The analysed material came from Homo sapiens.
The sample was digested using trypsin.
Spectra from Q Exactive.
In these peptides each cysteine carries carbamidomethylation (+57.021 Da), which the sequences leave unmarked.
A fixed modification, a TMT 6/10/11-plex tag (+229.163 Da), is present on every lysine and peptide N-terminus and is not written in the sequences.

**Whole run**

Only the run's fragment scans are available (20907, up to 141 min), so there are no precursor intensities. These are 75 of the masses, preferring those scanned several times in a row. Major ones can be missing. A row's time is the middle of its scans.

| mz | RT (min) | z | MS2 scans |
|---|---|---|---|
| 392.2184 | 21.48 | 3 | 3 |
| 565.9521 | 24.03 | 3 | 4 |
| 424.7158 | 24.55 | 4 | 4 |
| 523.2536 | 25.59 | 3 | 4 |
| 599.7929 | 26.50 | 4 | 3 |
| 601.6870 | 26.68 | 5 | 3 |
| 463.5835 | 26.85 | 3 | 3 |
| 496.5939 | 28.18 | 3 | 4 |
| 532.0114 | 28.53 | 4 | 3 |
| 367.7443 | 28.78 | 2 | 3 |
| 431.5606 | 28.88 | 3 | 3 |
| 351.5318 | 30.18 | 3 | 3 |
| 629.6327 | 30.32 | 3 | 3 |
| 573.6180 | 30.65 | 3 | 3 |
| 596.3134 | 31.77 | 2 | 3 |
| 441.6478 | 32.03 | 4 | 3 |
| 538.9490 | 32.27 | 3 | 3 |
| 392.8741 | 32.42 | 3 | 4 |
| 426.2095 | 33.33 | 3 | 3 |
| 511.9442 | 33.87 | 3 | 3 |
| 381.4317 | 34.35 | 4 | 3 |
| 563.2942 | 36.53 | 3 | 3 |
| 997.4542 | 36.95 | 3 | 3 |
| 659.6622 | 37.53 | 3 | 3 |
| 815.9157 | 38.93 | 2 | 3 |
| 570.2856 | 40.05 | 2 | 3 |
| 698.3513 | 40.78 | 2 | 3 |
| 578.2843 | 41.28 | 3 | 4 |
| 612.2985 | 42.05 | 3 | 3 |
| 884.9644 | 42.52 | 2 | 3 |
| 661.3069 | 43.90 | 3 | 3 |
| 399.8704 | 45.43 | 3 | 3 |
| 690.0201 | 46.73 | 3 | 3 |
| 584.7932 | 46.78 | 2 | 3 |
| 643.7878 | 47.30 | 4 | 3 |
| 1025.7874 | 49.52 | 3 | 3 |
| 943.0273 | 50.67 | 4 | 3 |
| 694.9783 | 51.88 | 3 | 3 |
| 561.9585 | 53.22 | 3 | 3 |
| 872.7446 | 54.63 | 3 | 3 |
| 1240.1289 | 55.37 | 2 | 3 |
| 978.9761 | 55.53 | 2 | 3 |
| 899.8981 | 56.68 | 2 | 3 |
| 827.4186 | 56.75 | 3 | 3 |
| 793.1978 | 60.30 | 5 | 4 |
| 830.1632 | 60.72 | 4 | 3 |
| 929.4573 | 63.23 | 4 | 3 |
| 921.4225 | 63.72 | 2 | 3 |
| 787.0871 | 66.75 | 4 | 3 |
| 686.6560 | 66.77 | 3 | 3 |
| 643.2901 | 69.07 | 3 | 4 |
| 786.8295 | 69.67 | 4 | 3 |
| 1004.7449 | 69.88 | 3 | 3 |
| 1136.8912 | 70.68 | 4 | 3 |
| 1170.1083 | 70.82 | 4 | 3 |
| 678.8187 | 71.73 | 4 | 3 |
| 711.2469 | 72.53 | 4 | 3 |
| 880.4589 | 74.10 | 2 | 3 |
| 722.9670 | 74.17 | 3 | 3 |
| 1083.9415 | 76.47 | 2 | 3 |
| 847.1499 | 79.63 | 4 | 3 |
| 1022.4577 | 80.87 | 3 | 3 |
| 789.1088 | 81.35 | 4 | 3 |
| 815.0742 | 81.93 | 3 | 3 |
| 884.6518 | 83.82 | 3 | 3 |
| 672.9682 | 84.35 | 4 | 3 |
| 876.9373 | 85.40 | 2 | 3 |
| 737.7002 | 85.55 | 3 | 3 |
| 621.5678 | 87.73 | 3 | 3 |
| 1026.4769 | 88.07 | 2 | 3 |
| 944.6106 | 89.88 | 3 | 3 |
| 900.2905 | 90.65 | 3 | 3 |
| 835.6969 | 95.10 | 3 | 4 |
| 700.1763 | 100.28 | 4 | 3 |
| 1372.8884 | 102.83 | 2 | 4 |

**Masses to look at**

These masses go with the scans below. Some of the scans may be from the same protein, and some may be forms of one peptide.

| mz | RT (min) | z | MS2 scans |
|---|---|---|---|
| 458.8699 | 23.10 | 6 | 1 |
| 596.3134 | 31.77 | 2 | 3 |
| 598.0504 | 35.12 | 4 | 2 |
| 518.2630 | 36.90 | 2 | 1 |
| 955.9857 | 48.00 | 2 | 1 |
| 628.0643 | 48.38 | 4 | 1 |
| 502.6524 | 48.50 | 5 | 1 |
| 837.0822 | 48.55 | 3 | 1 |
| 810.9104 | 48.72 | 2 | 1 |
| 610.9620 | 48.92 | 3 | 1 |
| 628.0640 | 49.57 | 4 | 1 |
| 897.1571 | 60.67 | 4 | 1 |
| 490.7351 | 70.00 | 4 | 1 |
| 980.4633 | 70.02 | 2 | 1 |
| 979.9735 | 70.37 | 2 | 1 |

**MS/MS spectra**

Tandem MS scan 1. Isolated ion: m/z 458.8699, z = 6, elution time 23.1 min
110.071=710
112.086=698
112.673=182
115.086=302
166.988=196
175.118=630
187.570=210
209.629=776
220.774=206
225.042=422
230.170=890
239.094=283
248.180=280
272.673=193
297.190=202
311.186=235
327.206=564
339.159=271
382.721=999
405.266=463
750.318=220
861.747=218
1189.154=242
Peak labels: -
Best hit: none found

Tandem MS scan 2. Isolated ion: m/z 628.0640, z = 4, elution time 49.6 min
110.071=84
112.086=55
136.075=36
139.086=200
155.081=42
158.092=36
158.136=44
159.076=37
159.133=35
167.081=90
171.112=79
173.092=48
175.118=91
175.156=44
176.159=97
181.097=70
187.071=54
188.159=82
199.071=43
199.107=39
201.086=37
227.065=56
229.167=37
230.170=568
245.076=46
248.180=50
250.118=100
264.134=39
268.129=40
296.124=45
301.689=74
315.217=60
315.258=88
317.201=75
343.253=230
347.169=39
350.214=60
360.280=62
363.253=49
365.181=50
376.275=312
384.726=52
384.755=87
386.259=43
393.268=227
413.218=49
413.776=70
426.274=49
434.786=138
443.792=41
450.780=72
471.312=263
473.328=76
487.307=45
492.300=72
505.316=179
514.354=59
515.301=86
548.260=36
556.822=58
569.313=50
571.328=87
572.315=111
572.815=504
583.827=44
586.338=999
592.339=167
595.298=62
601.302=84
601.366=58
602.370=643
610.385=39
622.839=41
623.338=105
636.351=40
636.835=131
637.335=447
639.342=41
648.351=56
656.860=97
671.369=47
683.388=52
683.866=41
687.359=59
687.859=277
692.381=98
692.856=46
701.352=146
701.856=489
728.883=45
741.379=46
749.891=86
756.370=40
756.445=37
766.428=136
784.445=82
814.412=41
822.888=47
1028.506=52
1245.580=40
Peak labels: 112.086 Imm-R-NH3; 158.092 y1-NH3; 175.118 y1; 230.170 whole tag; 315.258 a1; 343.253 b1; 384.755 y4-NH3^2+; 393.268 y4^2+; 434.786 y5-H3PO4^2+; 471.312 b2; 492.300 y6-H3PO4^2+; 556.822 y7-H3PO4^2+; 569.313 b3-NH3; 586.338 b3; 592.339 y8-H3PO4^2+; 656.860 y9-H3PO4^2+; 683.388 b4; 692.381 y10-H3PO4^2+; 749.891 y11-H3PO4^2+; 756.445 a5; 766.428 b5-H2O; 784.445 b5; 814.412 y12-H3PO4^2+; 1028.506 b7
Best hit: IQDPTEDAEAEDT[Phospho]PRKR (almost certain)
Source protein: Histone-lysine N-methyltransferase NSD2 (NSD2, O96028)

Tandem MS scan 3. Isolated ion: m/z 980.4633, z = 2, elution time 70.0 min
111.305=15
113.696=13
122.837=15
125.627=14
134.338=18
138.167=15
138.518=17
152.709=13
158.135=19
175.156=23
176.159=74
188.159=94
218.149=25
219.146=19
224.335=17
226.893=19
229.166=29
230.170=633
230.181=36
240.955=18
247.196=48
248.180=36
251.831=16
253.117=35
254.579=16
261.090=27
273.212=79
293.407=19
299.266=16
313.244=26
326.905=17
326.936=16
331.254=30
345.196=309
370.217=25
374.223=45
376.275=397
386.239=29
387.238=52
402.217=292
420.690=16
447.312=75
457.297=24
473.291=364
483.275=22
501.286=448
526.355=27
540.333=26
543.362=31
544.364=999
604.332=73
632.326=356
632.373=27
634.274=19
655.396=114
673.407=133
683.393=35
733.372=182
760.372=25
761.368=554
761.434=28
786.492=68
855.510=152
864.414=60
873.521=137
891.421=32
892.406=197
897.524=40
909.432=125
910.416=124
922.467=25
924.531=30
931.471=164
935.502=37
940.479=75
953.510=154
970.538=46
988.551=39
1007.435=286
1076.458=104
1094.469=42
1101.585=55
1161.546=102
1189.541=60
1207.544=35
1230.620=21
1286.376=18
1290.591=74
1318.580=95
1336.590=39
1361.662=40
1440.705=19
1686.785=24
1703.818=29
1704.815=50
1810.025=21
Peak labels: 230.170 whole tag; 261.090 internal ME; 345.196 b1; 374.223 a2; 376.275 y1; 402.217 b2; 447.312 y2; 473.291 a3; 483.275 b3-H2O; 501.286 b3; 526.355 y3-H2O; 544.364 y3; 604.332 a4; 632.326 b4; 655.396 y4-H2O; 673.407 y4; 733.372 a5; 761.368 b5; 786.492 y5; 855.510 y6-H3PO4; 864.414 a6; 892.406 b6; 931.471 precursor-H3PO4^2+; 970.538 y7-H3PO4; 1007.435 b7; 1076.458 b8-H3PO4; 1101.585 y8-H3PO4; 1189.541 b9-H3PO4; 1230.620 y9-H3PO4; 1318.580 b10-H3PO4; 1361.662 y10-H3PO4
Best hit: DGVMEMN[Deamidated]S[Phospho]IEPAK (highly likely)
Source protein: Solute carrier family 2, facilitated glucose transporter member 3 (SLC2A3, P11169)

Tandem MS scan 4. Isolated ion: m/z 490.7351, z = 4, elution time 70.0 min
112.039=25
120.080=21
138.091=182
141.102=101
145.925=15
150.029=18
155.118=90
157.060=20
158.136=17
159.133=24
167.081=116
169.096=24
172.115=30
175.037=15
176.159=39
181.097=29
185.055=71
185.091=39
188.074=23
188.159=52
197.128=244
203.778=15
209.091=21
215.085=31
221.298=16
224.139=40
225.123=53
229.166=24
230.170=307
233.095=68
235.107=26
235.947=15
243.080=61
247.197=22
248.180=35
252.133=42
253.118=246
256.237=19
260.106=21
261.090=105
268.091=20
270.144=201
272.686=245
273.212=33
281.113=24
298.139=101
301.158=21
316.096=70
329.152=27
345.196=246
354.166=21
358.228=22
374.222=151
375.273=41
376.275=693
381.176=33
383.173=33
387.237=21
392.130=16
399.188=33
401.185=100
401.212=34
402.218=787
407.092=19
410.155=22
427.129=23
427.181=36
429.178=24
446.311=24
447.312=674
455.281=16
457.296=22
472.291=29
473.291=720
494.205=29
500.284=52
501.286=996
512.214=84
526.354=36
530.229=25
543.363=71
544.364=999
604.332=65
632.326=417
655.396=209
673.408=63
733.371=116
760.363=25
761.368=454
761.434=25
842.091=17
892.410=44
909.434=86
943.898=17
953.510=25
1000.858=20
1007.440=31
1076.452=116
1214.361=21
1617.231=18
The same neutral mass as scan 3, at another charge and at about the same time. Shared peaks include that scan's b4, b5, b6, b7, y1, y2, y3 and y4.
Peak labels: 141.102 internal PA-CO; 169.096 internal PA; 230.170 whole tag; 233.095 internal ME-CO; 243.080 internal ME-H2O; 261.090 internal ME; 272.686 y3^2+; 298.139 internal EPA; 345.196 b1; 374.222 a2; 376.275 y1; 392.130 internal MEM; 402.218 b2; 447.312 y2; 473.291 a3; 501.286 b3; 526.354 y3-H2O; 544.364 y3; 604.332 a4; 632.326 b4; 655.396 y4-H2O; 673.408 y4; 733.371 a5; 761.368 b5; 892.410 b6; 1007.440 b7; 1076.452 b8-H3PO4
Best hit: DGVMEMN[Deamidated]S[Phospho]IEPAK (highly likely)
Source protein: Solute carrier family 2, facilitated glucose transporter member 3 (SLC2A3, P11169)

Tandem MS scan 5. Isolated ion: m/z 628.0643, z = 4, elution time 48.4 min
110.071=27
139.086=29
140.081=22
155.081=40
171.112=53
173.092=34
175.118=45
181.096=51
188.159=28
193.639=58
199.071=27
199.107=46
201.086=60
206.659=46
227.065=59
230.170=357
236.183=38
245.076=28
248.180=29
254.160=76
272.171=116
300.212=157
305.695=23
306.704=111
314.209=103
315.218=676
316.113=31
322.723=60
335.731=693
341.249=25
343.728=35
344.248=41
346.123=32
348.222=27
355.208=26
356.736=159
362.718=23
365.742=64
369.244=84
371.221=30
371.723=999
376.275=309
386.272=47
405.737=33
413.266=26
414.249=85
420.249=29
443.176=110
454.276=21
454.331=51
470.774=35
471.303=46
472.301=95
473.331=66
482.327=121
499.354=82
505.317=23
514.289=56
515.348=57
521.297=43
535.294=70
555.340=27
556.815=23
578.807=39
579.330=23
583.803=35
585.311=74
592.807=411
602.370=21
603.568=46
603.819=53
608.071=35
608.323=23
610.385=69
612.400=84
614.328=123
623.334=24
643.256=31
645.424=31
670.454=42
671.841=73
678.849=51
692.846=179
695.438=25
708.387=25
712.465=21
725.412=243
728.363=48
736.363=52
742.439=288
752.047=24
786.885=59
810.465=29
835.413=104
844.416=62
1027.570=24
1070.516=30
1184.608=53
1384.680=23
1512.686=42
Peak labels: 171.112 internal PT-CO; 173.092 internal AE-CO; 181.096 internal PT-H2O; 193.639 b1^2+; 199.107 internal PT; 201.086 internal AE; 227.065 internal ED-H2O; 230.170 whole tag; 245.076 internal ED; 254.160 internal PR; 305.695 b3-NH3^2+; 306.704 y3-NH3^2+; 314.209 b3^2+; 315.218 y3^2+; 316.113 internal EDA; 346.123 internal TED; 356.736 y4-H3PO4^2+; 362.718 b4-H2O^2+; 371.723 b4^2+; 376.275 y1; 386.272 b1; 414.249 y5-H3PO4^2+; 420.249 b5^2+; 443.176 internal DPTE; 470.774 b6^2+; 482.327 b2-NH3; 499.354 b2; 514.289 y7-H3PO4^2+; 515.348 y2-NH3; 535.294 b7^2+; 578.807 y8-H3PO4^2+; 583.803 b8-H2O^2+; 592.807 b8^2+; 603.568 precursor-H3PO4^4+; 603.819 precursor-H3PO4^4+ iso1; 610.385 b3-NH3; 612.400 y3-NH3; 614.328 y9-H3PO4^2+; 643.256 internal PTEDAE; 671.841 y10-H3PO4^2+; 692.846 b10^2+; 712.465 y4-H3PO4; 725.412 b4-NH3; 728.363 b11^2+; 736.363 y11-H3PO4^2+; 742.439 b4; 786.885 y12-H3PO4^2+; 835.413 y13-H3PO4^2+; 1027.570 y7-H3PO4; 1184.608 b8; 1384.680 b10
Best hit: RIQDPTEDAEAEDT[Phospho]PRK (almost certain)
Source protein: Histone-lysine N-methyltransferase NSD2 (NSD2, O96028)

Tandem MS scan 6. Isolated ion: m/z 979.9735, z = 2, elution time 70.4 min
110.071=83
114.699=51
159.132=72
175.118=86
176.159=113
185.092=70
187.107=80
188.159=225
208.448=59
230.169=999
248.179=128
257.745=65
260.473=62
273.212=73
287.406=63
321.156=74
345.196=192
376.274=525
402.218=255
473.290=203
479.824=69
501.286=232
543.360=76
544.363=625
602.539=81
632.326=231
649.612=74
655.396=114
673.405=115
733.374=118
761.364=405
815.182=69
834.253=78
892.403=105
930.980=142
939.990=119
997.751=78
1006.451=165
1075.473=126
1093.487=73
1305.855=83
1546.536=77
Compared with scan 4, this peptide measures about 0.98 Da lighter. Shared peaks include that scan's b2, b3, b4, b5, b6, y1, y3 and y4. Moved by the same mass: scan 4's b7 to 1006.451.
Peak labels: 230.169 whole tag; 345.196 b1; 376.274 y1; 402.218 b2; 473.290 a3; 501.286 b3; 544.363 y3; 632.326 b4; 655.396 y4-H2O; 673.405 y4; 733.374 a5; 761.364 b5; 892.403 b6; 930.980 precursor-H3PO4^2+; 1006.451 b7; 1075.473 b8-H3PO4
Best hit: DGVMEMNS[Phospho]IEPAK (almost certain)
Source protein: Solute carrier family 2, facilitated glucose transporter member 3 (SLC2A3, P11169)

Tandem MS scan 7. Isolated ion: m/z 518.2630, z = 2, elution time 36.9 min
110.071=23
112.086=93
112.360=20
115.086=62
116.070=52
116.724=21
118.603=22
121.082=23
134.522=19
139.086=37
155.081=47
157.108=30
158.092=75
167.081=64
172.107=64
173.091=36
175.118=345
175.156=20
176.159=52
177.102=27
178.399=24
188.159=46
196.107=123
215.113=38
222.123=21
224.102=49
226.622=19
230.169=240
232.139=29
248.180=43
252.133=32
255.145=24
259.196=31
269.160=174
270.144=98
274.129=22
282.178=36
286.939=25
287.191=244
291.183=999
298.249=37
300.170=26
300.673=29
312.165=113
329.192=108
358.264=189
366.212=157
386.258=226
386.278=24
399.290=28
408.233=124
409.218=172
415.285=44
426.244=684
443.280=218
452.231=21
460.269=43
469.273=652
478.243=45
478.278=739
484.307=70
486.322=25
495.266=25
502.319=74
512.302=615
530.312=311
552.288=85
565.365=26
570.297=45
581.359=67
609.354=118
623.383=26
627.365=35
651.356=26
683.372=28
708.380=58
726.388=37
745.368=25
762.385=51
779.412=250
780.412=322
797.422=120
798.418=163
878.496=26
Peak labels: 112.086 Imm-R-NH3; 155.081 internal PG; 157.108 y1-H2O; 158.092 y1-NH3; 175.118 y1; 215.113 y2-NH3; 230.169 whole tag; 232.139 y2; 252.133 internal PPG; 259.196 a1; 287.191 b1; 312.165 y3-NH3; 329.192 y3; 358.264 a2; 386.258 b2; 408.233 y4-H2O; 409.218 y4-NH3; 415.285 a3; 426.244 y4; 443.280 b3; 469.273 precursor-H3PO4^2+; 495.266 y5-H3PO4; 512.302 b4-H3PO4; 552.288 y6-H3PO4; 609.354 b5-H3PO4; 651.356 y7-H3PO4
Best hit: GVGS[Phospho]PPGR (almost certain)
Source protein: Histone-lysine N-methyltransferase NSD2 (NSD2, O96028)

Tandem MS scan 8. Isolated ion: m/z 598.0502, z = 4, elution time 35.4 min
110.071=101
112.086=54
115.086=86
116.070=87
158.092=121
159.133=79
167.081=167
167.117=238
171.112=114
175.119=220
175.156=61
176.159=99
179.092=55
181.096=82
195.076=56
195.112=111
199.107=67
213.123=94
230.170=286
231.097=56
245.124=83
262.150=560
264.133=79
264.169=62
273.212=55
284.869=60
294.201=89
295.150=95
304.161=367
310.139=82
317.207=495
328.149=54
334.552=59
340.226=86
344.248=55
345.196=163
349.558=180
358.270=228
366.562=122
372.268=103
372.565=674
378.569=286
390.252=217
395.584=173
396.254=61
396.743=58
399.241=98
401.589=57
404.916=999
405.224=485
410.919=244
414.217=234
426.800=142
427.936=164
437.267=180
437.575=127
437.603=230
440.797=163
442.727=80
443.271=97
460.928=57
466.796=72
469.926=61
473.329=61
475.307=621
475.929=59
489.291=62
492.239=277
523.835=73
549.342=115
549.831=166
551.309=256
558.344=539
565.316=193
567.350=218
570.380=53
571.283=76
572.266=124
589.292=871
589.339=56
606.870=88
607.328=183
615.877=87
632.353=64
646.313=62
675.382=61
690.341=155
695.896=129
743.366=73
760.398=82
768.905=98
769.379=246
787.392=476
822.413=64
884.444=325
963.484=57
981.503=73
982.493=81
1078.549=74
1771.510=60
Peak labels: 110.071 Imm-H; 112.086 Imm-R-NH3; 158.092 y1-NH3; 175.119 y1; 230.170 whole tag; 245.124 y2-NH3; 262.150 y2; 294.201 b3^3+; 295.150 y5^2+; 310.139 internal PTE-H2O; 328.149 internal PTE; 372.268 b2^2+; 440.797 b3^2+; 442.727 y8^2+; 475.307 b4-H3PO4^2+; 492.239 y4; 523.835 b5-H3PO4^2+; 571.283 y5-H2O; 572.266 y5-NH3; 589.292 y5; 607.328 b6-H3PO4^2+; 690.341 y6; 769.379 y7-H2O; 787.392 y7; 884.444 y8; 963.484 y9-H2O; 981.503 y9; 1078.549 y10
Best hit: RKHS[Phospho]PS[Phospho]PPPPTPTESR (almost certain)
Source protein: SWI/SNF complex subunit SMARCC1 (SMARCC1, Q92922)

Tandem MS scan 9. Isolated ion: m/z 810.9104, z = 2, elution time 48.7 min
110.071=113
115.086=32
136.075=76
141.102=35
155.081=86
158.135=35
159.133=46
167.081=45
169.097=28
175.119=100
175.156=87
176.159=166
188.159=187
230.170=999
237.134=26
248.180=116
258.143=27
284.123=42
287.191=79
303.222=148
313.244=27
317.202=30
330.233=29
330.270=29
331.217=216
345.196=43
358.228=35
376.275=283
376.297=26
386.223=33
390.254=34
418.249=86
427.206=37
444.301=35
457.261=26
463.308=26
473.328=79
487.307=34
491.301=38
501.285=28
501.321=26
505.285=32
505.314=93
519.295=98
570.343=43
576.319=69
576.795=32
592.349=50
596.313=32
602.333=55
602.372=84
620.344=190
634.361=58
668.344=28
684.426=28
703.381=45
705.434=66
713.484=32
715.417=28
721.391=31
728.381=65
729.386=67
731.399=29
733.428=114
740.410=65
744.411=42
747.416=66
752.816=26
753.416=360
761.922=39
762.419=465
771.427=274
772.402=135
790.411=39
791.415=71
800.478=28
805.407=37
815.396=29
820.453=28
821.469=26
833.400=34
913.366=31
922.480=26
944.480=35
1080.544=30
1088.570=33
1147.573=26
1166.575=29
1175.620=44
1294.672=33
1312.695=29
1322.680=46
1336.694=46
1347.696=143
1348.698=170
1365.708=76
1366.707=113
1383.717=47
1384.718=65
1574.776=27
Peak labels: 230.170 whole tag; 303.222 a1; 331.217 b1; 376.275 y1; 390.254 a2; 418.249 b2; 487.307 y2-H2O; 491.301 a3; 501.285 b3-H2O; 505.314 y2; 519.295 b3; 592.349 a4; 602.333 b4-H2O; 620.344 b4; 634.361 y3; 703.381 y4-H3PO4; 705.434 a5; 715.417 b5-H2O; 733.428 b5; 761.922 precursor-H3PO4^2+; 790.411 y5-H3PO4; 820.453 b6; 1147.573 b9-H3PO4
Best hit: TSTTLSS[Phospho]EEK (more likely than not) or TSTTLS[Phospho]SEEK (less likely)
Positional isomers that this scan does not fully resolve.
Source protein: Histone-lysine N-methyltransferase NSD2 (NSD2, O96028)

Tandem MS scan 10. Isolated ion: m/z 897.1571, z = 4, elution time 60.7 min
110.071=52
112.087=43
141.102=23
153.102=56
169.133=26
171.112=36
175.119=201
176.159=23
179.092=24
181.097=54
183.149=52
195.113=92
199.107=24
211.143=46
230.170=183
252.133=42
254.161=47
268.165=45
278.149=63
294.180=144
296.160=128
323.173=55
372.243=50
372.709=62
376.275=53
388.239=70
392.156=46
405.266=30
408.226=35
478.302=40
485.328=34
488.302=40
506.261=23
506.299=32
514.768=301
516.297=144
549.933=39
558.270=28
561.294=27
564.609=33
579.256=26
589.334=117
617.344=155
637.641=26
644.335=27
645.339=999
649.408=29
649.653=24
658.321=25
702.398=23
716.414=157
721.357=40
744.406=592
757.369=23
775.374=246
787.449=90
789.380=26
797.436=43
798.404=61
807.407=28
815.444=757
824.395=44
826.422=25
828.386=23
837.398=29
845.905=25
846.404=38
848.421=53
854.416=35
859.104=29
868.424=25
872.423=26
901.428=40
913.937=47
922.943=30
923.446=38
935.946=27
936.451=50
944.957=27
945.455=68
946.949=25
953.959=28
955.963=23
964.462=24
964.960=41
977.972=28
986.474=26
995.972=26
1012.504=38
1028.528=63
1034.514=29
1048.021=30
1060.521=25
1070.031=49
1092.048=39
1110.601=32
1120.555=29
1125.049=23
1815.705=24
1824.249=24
Peak labels: 110.071 Imm-H; 112.087 Imm-R-NH3; 171.112 internal VA; 175.119 y1; 181.097 internal PT-H2O; 183.149 internal PL-CO; 195.113 internal PP; 199.107 internal PT; 211.143 internal PL; 230.170 whole tag; 254.161 internal PR; 268.165 internal VAP; 388.239 b2; 392.156 internal T[Phospho]PL; 488.302 a3; 514.768 y9^2+; 516.297 b3; 579.256 y5; 617.344 a4; 645.339 b4; 716.414 a5; 744.406 b5; 757.369 y7-H2O; 775.374 y7; 787.449 a6; 797.436 b6-H2O; 815.444 b6; 953.959 y18-H3PO4^2+; 1028.528 y9
Best hit: GTQEVAPPT[Phospho]PLT[Phospho]PTSHTANTS[Phospho]PRPVSGMER (less likely) or GTQEVAPPTPLT[Phospho]PTS[Phospho]HTANTS[Phospho]PRPVSGMER (less likely) or GTQEVAPPTPLT[Phospho]PTSHT[Phospho]ANTS[Phospho]PRPVSGMER (less likely) or GTQEVAPPTPLT[Phospho]PT[Phospho]SHTANTS[Phospho]PRPVSGMER (less likely)
Positional isomers that this scan does not fully resolve.
Source protein: Casein kinase I isoform delta (CSNK1D, P48730), if the peptide is right

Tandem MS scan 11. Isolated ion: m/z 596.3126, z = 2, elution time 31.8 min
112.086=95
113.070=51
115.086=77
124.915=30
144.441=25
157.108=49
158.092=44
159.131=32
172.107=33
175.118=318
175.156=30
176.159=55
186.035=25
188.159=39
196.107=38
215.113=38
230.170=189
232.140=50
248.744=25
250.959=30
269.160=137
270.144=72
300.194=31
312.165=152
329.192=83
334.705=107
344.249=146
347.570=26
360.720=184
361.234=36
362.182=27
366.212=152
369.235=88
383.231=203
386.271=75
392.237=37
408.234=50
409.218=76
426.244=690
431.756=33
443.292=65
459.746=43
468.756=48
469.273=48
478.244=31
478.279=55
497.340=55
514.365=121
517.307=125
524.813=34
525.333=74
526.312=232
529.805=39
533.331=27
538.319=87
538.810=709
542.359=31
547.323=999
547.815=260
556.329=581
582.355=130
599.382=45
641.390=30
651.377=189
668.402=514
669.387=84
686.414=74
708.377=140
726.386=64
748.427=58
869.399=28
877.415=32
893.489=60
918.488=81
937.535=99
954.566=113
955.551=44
Relative to scan 7, this peptide measures about 156.10 Da heavier. Recurring here: scan 7's y1, y2, y3 and y4. Shifted by that mass: scan 7's b1 to 443.292 (b2 here), b2 to 542.359 (b3 here), b3 to 599.382 (b4 here).
Peak labels: 112.086 Imm-R-NH3; 157.108 y1-H2O; 158.092 y1-NH3; 175.118 y1; 215.113 y2-NH3; 230.170 whole tag; 232.140 y2; 300.194 b4^2+; 312.165 y3-NH3; 329.192 y3; 334.705 b5-H3PO4^2+; 383.231 b6-H3PO4^2+; 386.271 b1; 408.234 y4-H2O; 409.218 y4-NH3; 426.244 y4; 431.756 b7-H3PO4^2+; 443.292 b2; 514.365 a3; 525.333 b3-NH3; 542.359 b3; 547.323 precursor-H3PO4^2+; 582.355 b4-NH3; 599.382 b4; 668.402 b5-H3PO4; 708.377 y8-H3PO4
Best hit: RGVGS[Phospho]PPGR (almost certain)
Source protein: Histone-lysine N-methyltransferase NSD2 (NSD2, O96028)

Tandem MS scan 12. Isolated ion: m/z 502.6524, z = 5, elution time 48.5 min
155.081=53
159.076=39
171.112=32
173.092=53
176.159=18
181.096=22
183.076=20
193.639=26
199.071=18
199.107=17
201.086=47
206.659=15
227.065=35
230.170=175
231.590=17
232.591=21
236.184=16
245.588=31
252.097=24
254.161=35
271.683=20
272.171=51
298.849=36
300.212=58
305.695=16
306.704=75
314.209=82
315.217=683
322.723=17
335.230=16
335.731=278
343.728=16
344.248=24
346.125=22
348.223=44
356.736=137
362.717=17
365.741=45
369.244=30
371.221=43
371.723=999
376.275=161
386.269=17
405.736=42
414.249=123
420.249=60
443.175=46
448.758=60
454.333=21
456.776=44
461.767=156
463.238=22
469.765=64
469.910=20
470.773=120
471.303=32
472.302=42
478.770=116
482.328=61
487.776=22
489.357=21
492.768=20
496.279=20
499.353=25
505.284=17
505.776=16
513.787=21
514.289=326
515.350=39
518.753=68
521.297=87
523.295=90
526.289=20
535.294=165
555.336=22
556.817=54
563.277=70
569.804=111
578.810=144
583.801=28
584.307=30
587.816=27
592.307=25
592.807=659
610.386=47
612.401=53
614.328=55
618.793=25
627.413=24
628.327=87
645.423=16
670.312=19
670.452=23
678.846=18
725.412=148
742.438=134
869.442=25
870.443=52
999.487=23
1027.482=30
Same neutral mass as scan 5, in a different charge state and at about the same time. Shared peaks include that scan's b4, b4^2+, b5^2+, b6^2+, b7^2+, b8^2+, y1 and y3^2+.
Peak labels: 171.112 internal PT-CO; 173.092 internal AE-CO; 181.096 internal PT-H2O; 183.076 internal AE-H2O; 193.639 b1^2+; 199.107 internal PT; 201.086 internal AE; 230.170 whole tag; 254.161 internal PR; 305.695 b3-NH3^2+; 306.704 y3-NH3^2+; 314.209 b3^2+; 315.217 y3^2+; 346.125 internal TED; 356.736 y4-H3PO4^2+; 362.717 b4-H2O^2+; 371.723 b4^2+; 376.275 y1; 386.269 b1; 414.249 y5-H3PO4^2+; 420.249 b5^2+; 443.175 internal DPTE; 461.767 b6-H2O^2+; 463.238 y5^2+; 470.773 b6^2+; 478.770 y6-H3PO4^2+; 482.328 b2-NH3; 499.353 b2; 514.289 y7-H3PO4^2+; 515.350 y2-NH3; 518.753 y6-H2O^2+; 526.289 b7-H2O^2+; 535.294 b7^2+; 563.277 y7^2+; 578.810 y8-H3PO4^2+; 583.801 b8-H2O^2+; 584.307 b8-H2O^2+ iso1; 592.807 b8^2+; 610.386 b3-NH3; 612.401 y3-NH3; 614.328 y9-H3PO4^2+; 618.793 y8-H2O^2+; 627.413 b3; 628.327 b9^2+; 725.412 b4-NH3; 742.438 b4
Best hit: RIQDPTEDAEAEDT[Phospho]PRK (almost certain)
Source protein: Histone-lysine N-methyltransferase NSD2 (NSD2, O96028)

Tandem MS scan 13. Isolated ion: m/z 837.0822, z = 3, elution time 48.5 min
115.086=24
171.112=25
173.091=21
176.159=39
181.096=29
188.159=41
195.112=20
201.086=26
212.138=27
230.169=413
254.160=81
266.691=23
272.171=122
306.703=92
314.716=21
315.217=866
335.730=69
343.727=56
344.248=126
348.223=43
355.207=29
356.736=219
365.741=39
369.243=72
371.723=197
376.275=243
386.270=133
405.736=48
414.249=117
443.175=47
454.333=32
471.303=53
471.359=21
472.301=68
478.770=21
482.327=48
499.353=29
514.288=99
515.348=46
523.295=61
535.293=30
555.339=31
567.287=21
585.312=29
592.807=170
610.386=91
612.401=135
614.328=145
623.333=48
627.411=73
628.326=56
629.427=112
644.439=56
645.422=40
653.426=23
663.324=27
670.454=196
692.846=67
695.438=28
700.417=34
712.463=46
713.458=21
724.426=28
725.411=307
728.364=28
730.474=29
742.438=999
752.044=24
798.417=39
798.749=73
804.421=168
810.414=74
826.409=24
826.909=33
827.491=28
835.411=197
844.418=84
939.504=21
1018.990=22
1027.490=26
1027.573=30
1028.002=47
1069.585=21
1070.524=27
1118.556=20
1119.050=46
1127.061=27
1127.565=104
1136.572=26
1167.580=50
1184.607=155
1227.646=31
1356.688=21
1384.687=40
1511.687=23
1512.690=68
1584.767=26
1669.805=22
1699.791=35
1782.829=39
Same neutral mass as scan 12, in a different charge state and at about the same time. Recurring here: scan 12's b3, b4, b4^2+, b7^2+, b8^2+, b9^2+, y1 and y3^2+.
Peak labels: 173.091 internal AE-CO; 201.086 internal AE; 230.169 whole tag; 254.160 internal PR; 266.691 y2^2+; 306.703 y3-NH3^2+; 315.217 y3^2+; 356.736 y4-H3PO4^2+; 371.723 b4^2+; 376.275 y1; 386.270 b1; 414.249 y5-H3PO4^2+; 443.175 internal DPTE; 471.359 a2; 478.770 y6-H3PO4^2+; 482.327 b2-NH3; 499.353 b2; 514.288 y7-H3PO4^2+; 515.348 y2-NH3; 535.293 b7^2+; 592.807 b8^2+; 610.386 b3-NH3; 612.401 y3-NH3; 614.328 y9-H3PO4^2+; 627.411 b3; 628.326 b9^2+; 629.427 y3; 692.846 b10^2+; 712.463 y4-H3PO4; 724.426 b4-H2O; 725.411 b4-NH3; 728.364 b11^2+; 742.438 b4; 804.421 precursor-H3PO4^3+; 827.491 y5-H3PO4; 835.411 y13-H3PO4^2+; 1027.573 y7-H3PO4; 1069.585 b7; 1167.580 b8-NH3; 1184.607 b8; 1227.646 y9-H3PO4; 1356.688 a10; 1384.687 b10; 1584.767 b12; 1669.805 y13-H3PO4; 1699.791 b13; 1782.829 b14-H3PO4
Best hit: RIQDPTEDAEAEDT[Phospho]PRK (almost certain)
Source protein: Histone-lysine N-methyltransferase NSD2 (NSD2, O96028)

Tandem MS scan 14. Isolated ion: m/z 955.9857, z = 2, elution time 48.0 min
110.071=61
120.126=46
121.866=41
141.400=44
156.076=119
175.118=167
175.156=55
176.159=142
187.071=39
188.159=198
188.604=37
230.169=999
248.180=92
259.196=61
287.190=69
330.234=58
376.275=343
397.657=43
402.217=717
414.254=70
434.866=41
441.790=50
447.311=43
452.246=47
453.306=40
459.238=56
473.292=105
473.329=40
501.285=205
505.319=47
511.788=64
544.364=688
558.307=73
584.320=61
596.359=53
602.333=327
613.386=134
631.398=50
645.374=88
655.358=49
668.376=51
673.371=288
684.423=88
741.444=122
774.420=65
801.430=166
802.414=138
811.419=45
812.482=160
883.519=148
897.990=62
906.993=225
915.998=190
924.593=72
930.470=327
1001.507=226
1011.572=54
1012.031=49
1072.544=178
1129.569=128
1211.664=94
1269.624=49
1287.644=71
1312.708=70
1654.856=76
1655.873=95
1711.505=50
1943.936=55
Peak labels: 230.169 whole tag; 376.275 y1; 402.217 b2; 447.311 y2; 473.292 a3; 501.285 b3; 544.364 y3; 584.320 b4-CH4SO
Best hit: DGVM[Oxidation]EM[Oxidation]NSIEPAK (about even)
Source protein: Solute carrier family 2, facilitated glucose transporter member 3 (SLC2A3, P11169), if the peptide is right

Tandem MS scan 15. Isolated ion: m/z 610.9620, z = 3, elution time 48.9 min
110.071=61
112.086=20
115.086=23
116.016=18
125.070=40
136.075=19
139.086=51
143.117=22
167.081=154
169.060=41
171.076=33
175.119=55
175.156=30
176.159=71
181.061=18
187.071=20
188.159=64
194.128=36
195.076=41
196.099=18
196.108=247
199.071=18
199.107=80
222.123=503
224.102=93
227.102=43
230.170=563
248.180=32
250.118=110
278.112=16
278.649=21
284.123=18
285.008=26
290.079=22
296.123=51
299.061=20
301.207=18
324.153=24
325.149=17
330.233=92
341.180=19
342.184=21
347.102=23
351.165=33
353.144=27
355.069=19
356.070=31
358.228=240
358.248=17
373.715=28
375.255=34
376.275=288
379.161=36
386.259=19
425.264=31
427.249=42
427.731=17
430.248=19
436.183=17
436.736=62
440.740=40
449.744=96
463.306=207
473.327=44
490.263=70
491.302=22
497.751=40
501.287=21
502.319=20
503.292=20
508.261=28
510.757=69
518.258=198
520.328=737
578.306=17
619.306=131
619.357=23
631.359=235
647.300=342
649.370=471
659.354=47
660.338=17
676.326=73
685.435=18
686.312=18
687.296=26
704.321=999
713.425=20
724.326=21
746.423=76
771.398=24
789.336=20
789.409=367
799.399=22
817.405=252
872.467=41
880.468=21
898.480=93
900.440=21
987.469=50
Peak labels: 169.060 internal EG-H2O; 187.071 internal EG; 199.107 internal PE-CO; 227.102 internal PE; 230.170 whole tag; 284.123 internal PEG; 290.079 internal CE; 330.233 a1; 347.102 internal CEG; 358.228 b1; 373.715 y5^2+; 376.275 y1; 463.306 y2; 490.263 a2; 502.319 y3-H2O; 518.258 b2; 520.328 y3; 578.306 precursor-H3PO4^3+; 619.306 a3; 631.359 y4-H2O; 647.300 b3; 649.370 y4; 676.326 a4; 686.312 b4-H2O; 687.296 b4-NH3; 704.321 b4; 746.423 y5; 789.409 a5; 799.399 b5-H2O; 817.405 b5; 900.440 b6-H2O; 987.469 b7-H3PO4
Best hit: QCEGITS[Phospho]PEGSK (about even) or QCEGIT[Phospho]SPEGSK (about even)
Positional isomers that this scan does not fully resolve.
Source protein: Protein phosphatase methylesterase 1 (PPME1, Q9Y570)

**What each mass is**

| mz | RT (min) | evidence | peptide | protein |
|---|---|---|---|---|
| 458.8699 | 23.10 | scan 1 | not assigned | - |
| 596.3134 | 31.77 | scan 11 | RGVGS[Phospho]PPGR | NSD2 |
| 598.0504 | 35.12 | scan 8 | RKHS[Phospho]PS[Phospho]PPPPTPTESR | SMARCC1 |
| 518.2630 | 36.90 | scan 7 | GVGS[Phospho]PPGR | NSD2 |
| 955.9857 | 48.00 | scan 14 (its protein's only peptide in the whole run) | DGVM[Oxidation]EM[Oxidation]NSIEPAK (only a guess) | SLC2A3, if the peptide is right (rests on one peptide) |
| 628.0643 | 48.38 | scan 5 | RIQDPTEDAEAEDT[Phospho]PRK | NSD2 |
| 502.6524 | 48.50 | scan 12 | RIQDPTEDAEAEDT[Phospho]PRK | NSD2 |
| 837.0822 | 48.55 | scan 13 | RIQDPTEDAEAEDT[Phospho]PRK | NSD2 |
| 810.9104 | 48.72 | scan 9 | TSTTLSS[Phospho]EEK (site uncertain) | NSD2 |
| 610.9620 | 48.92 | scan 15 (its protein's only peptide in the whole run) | QCEGITS[Phospho]PEGSK (site uncertain) | PPME1 (rests on one peptide) |
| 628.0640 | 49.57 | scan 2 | IQDPTEDAEAEDT[Phospho]PRKR | NSD2 |
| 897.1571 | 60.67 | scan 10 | GTQEVAPPT[Phospho]PLT[Phospho]PTSHTANTS[Phospho]PRPVSGMER (only a guess) | CSNK1D, if the peptide is right |
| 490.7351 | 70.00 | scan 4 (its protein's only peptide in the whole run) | DGVMEMN[Deamidated]S[Phospho]IEPAK | SLC2A3 (rests on one peptide) |
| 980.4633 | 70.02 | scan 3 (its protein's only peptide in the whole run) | DGVMEMN[Deamidated]S[Phospho]IEPAK | SLC2A3 (rests on one peptide) |
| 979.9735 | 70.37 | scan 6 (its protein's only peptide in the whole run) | DGVMEMNS[Phospho]IEPAK | SLC2A3 (rests on one peptide) |

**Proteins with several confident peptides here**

- Scans 2, 5, 7, 9, 11, 12 and 13: 5 peptides of Histone-lysine N-methyltransferase NSD2 (NSD2, O96028). These scans cover residues 433-441, 531-548 and 1208-1217 of its 1365 residues.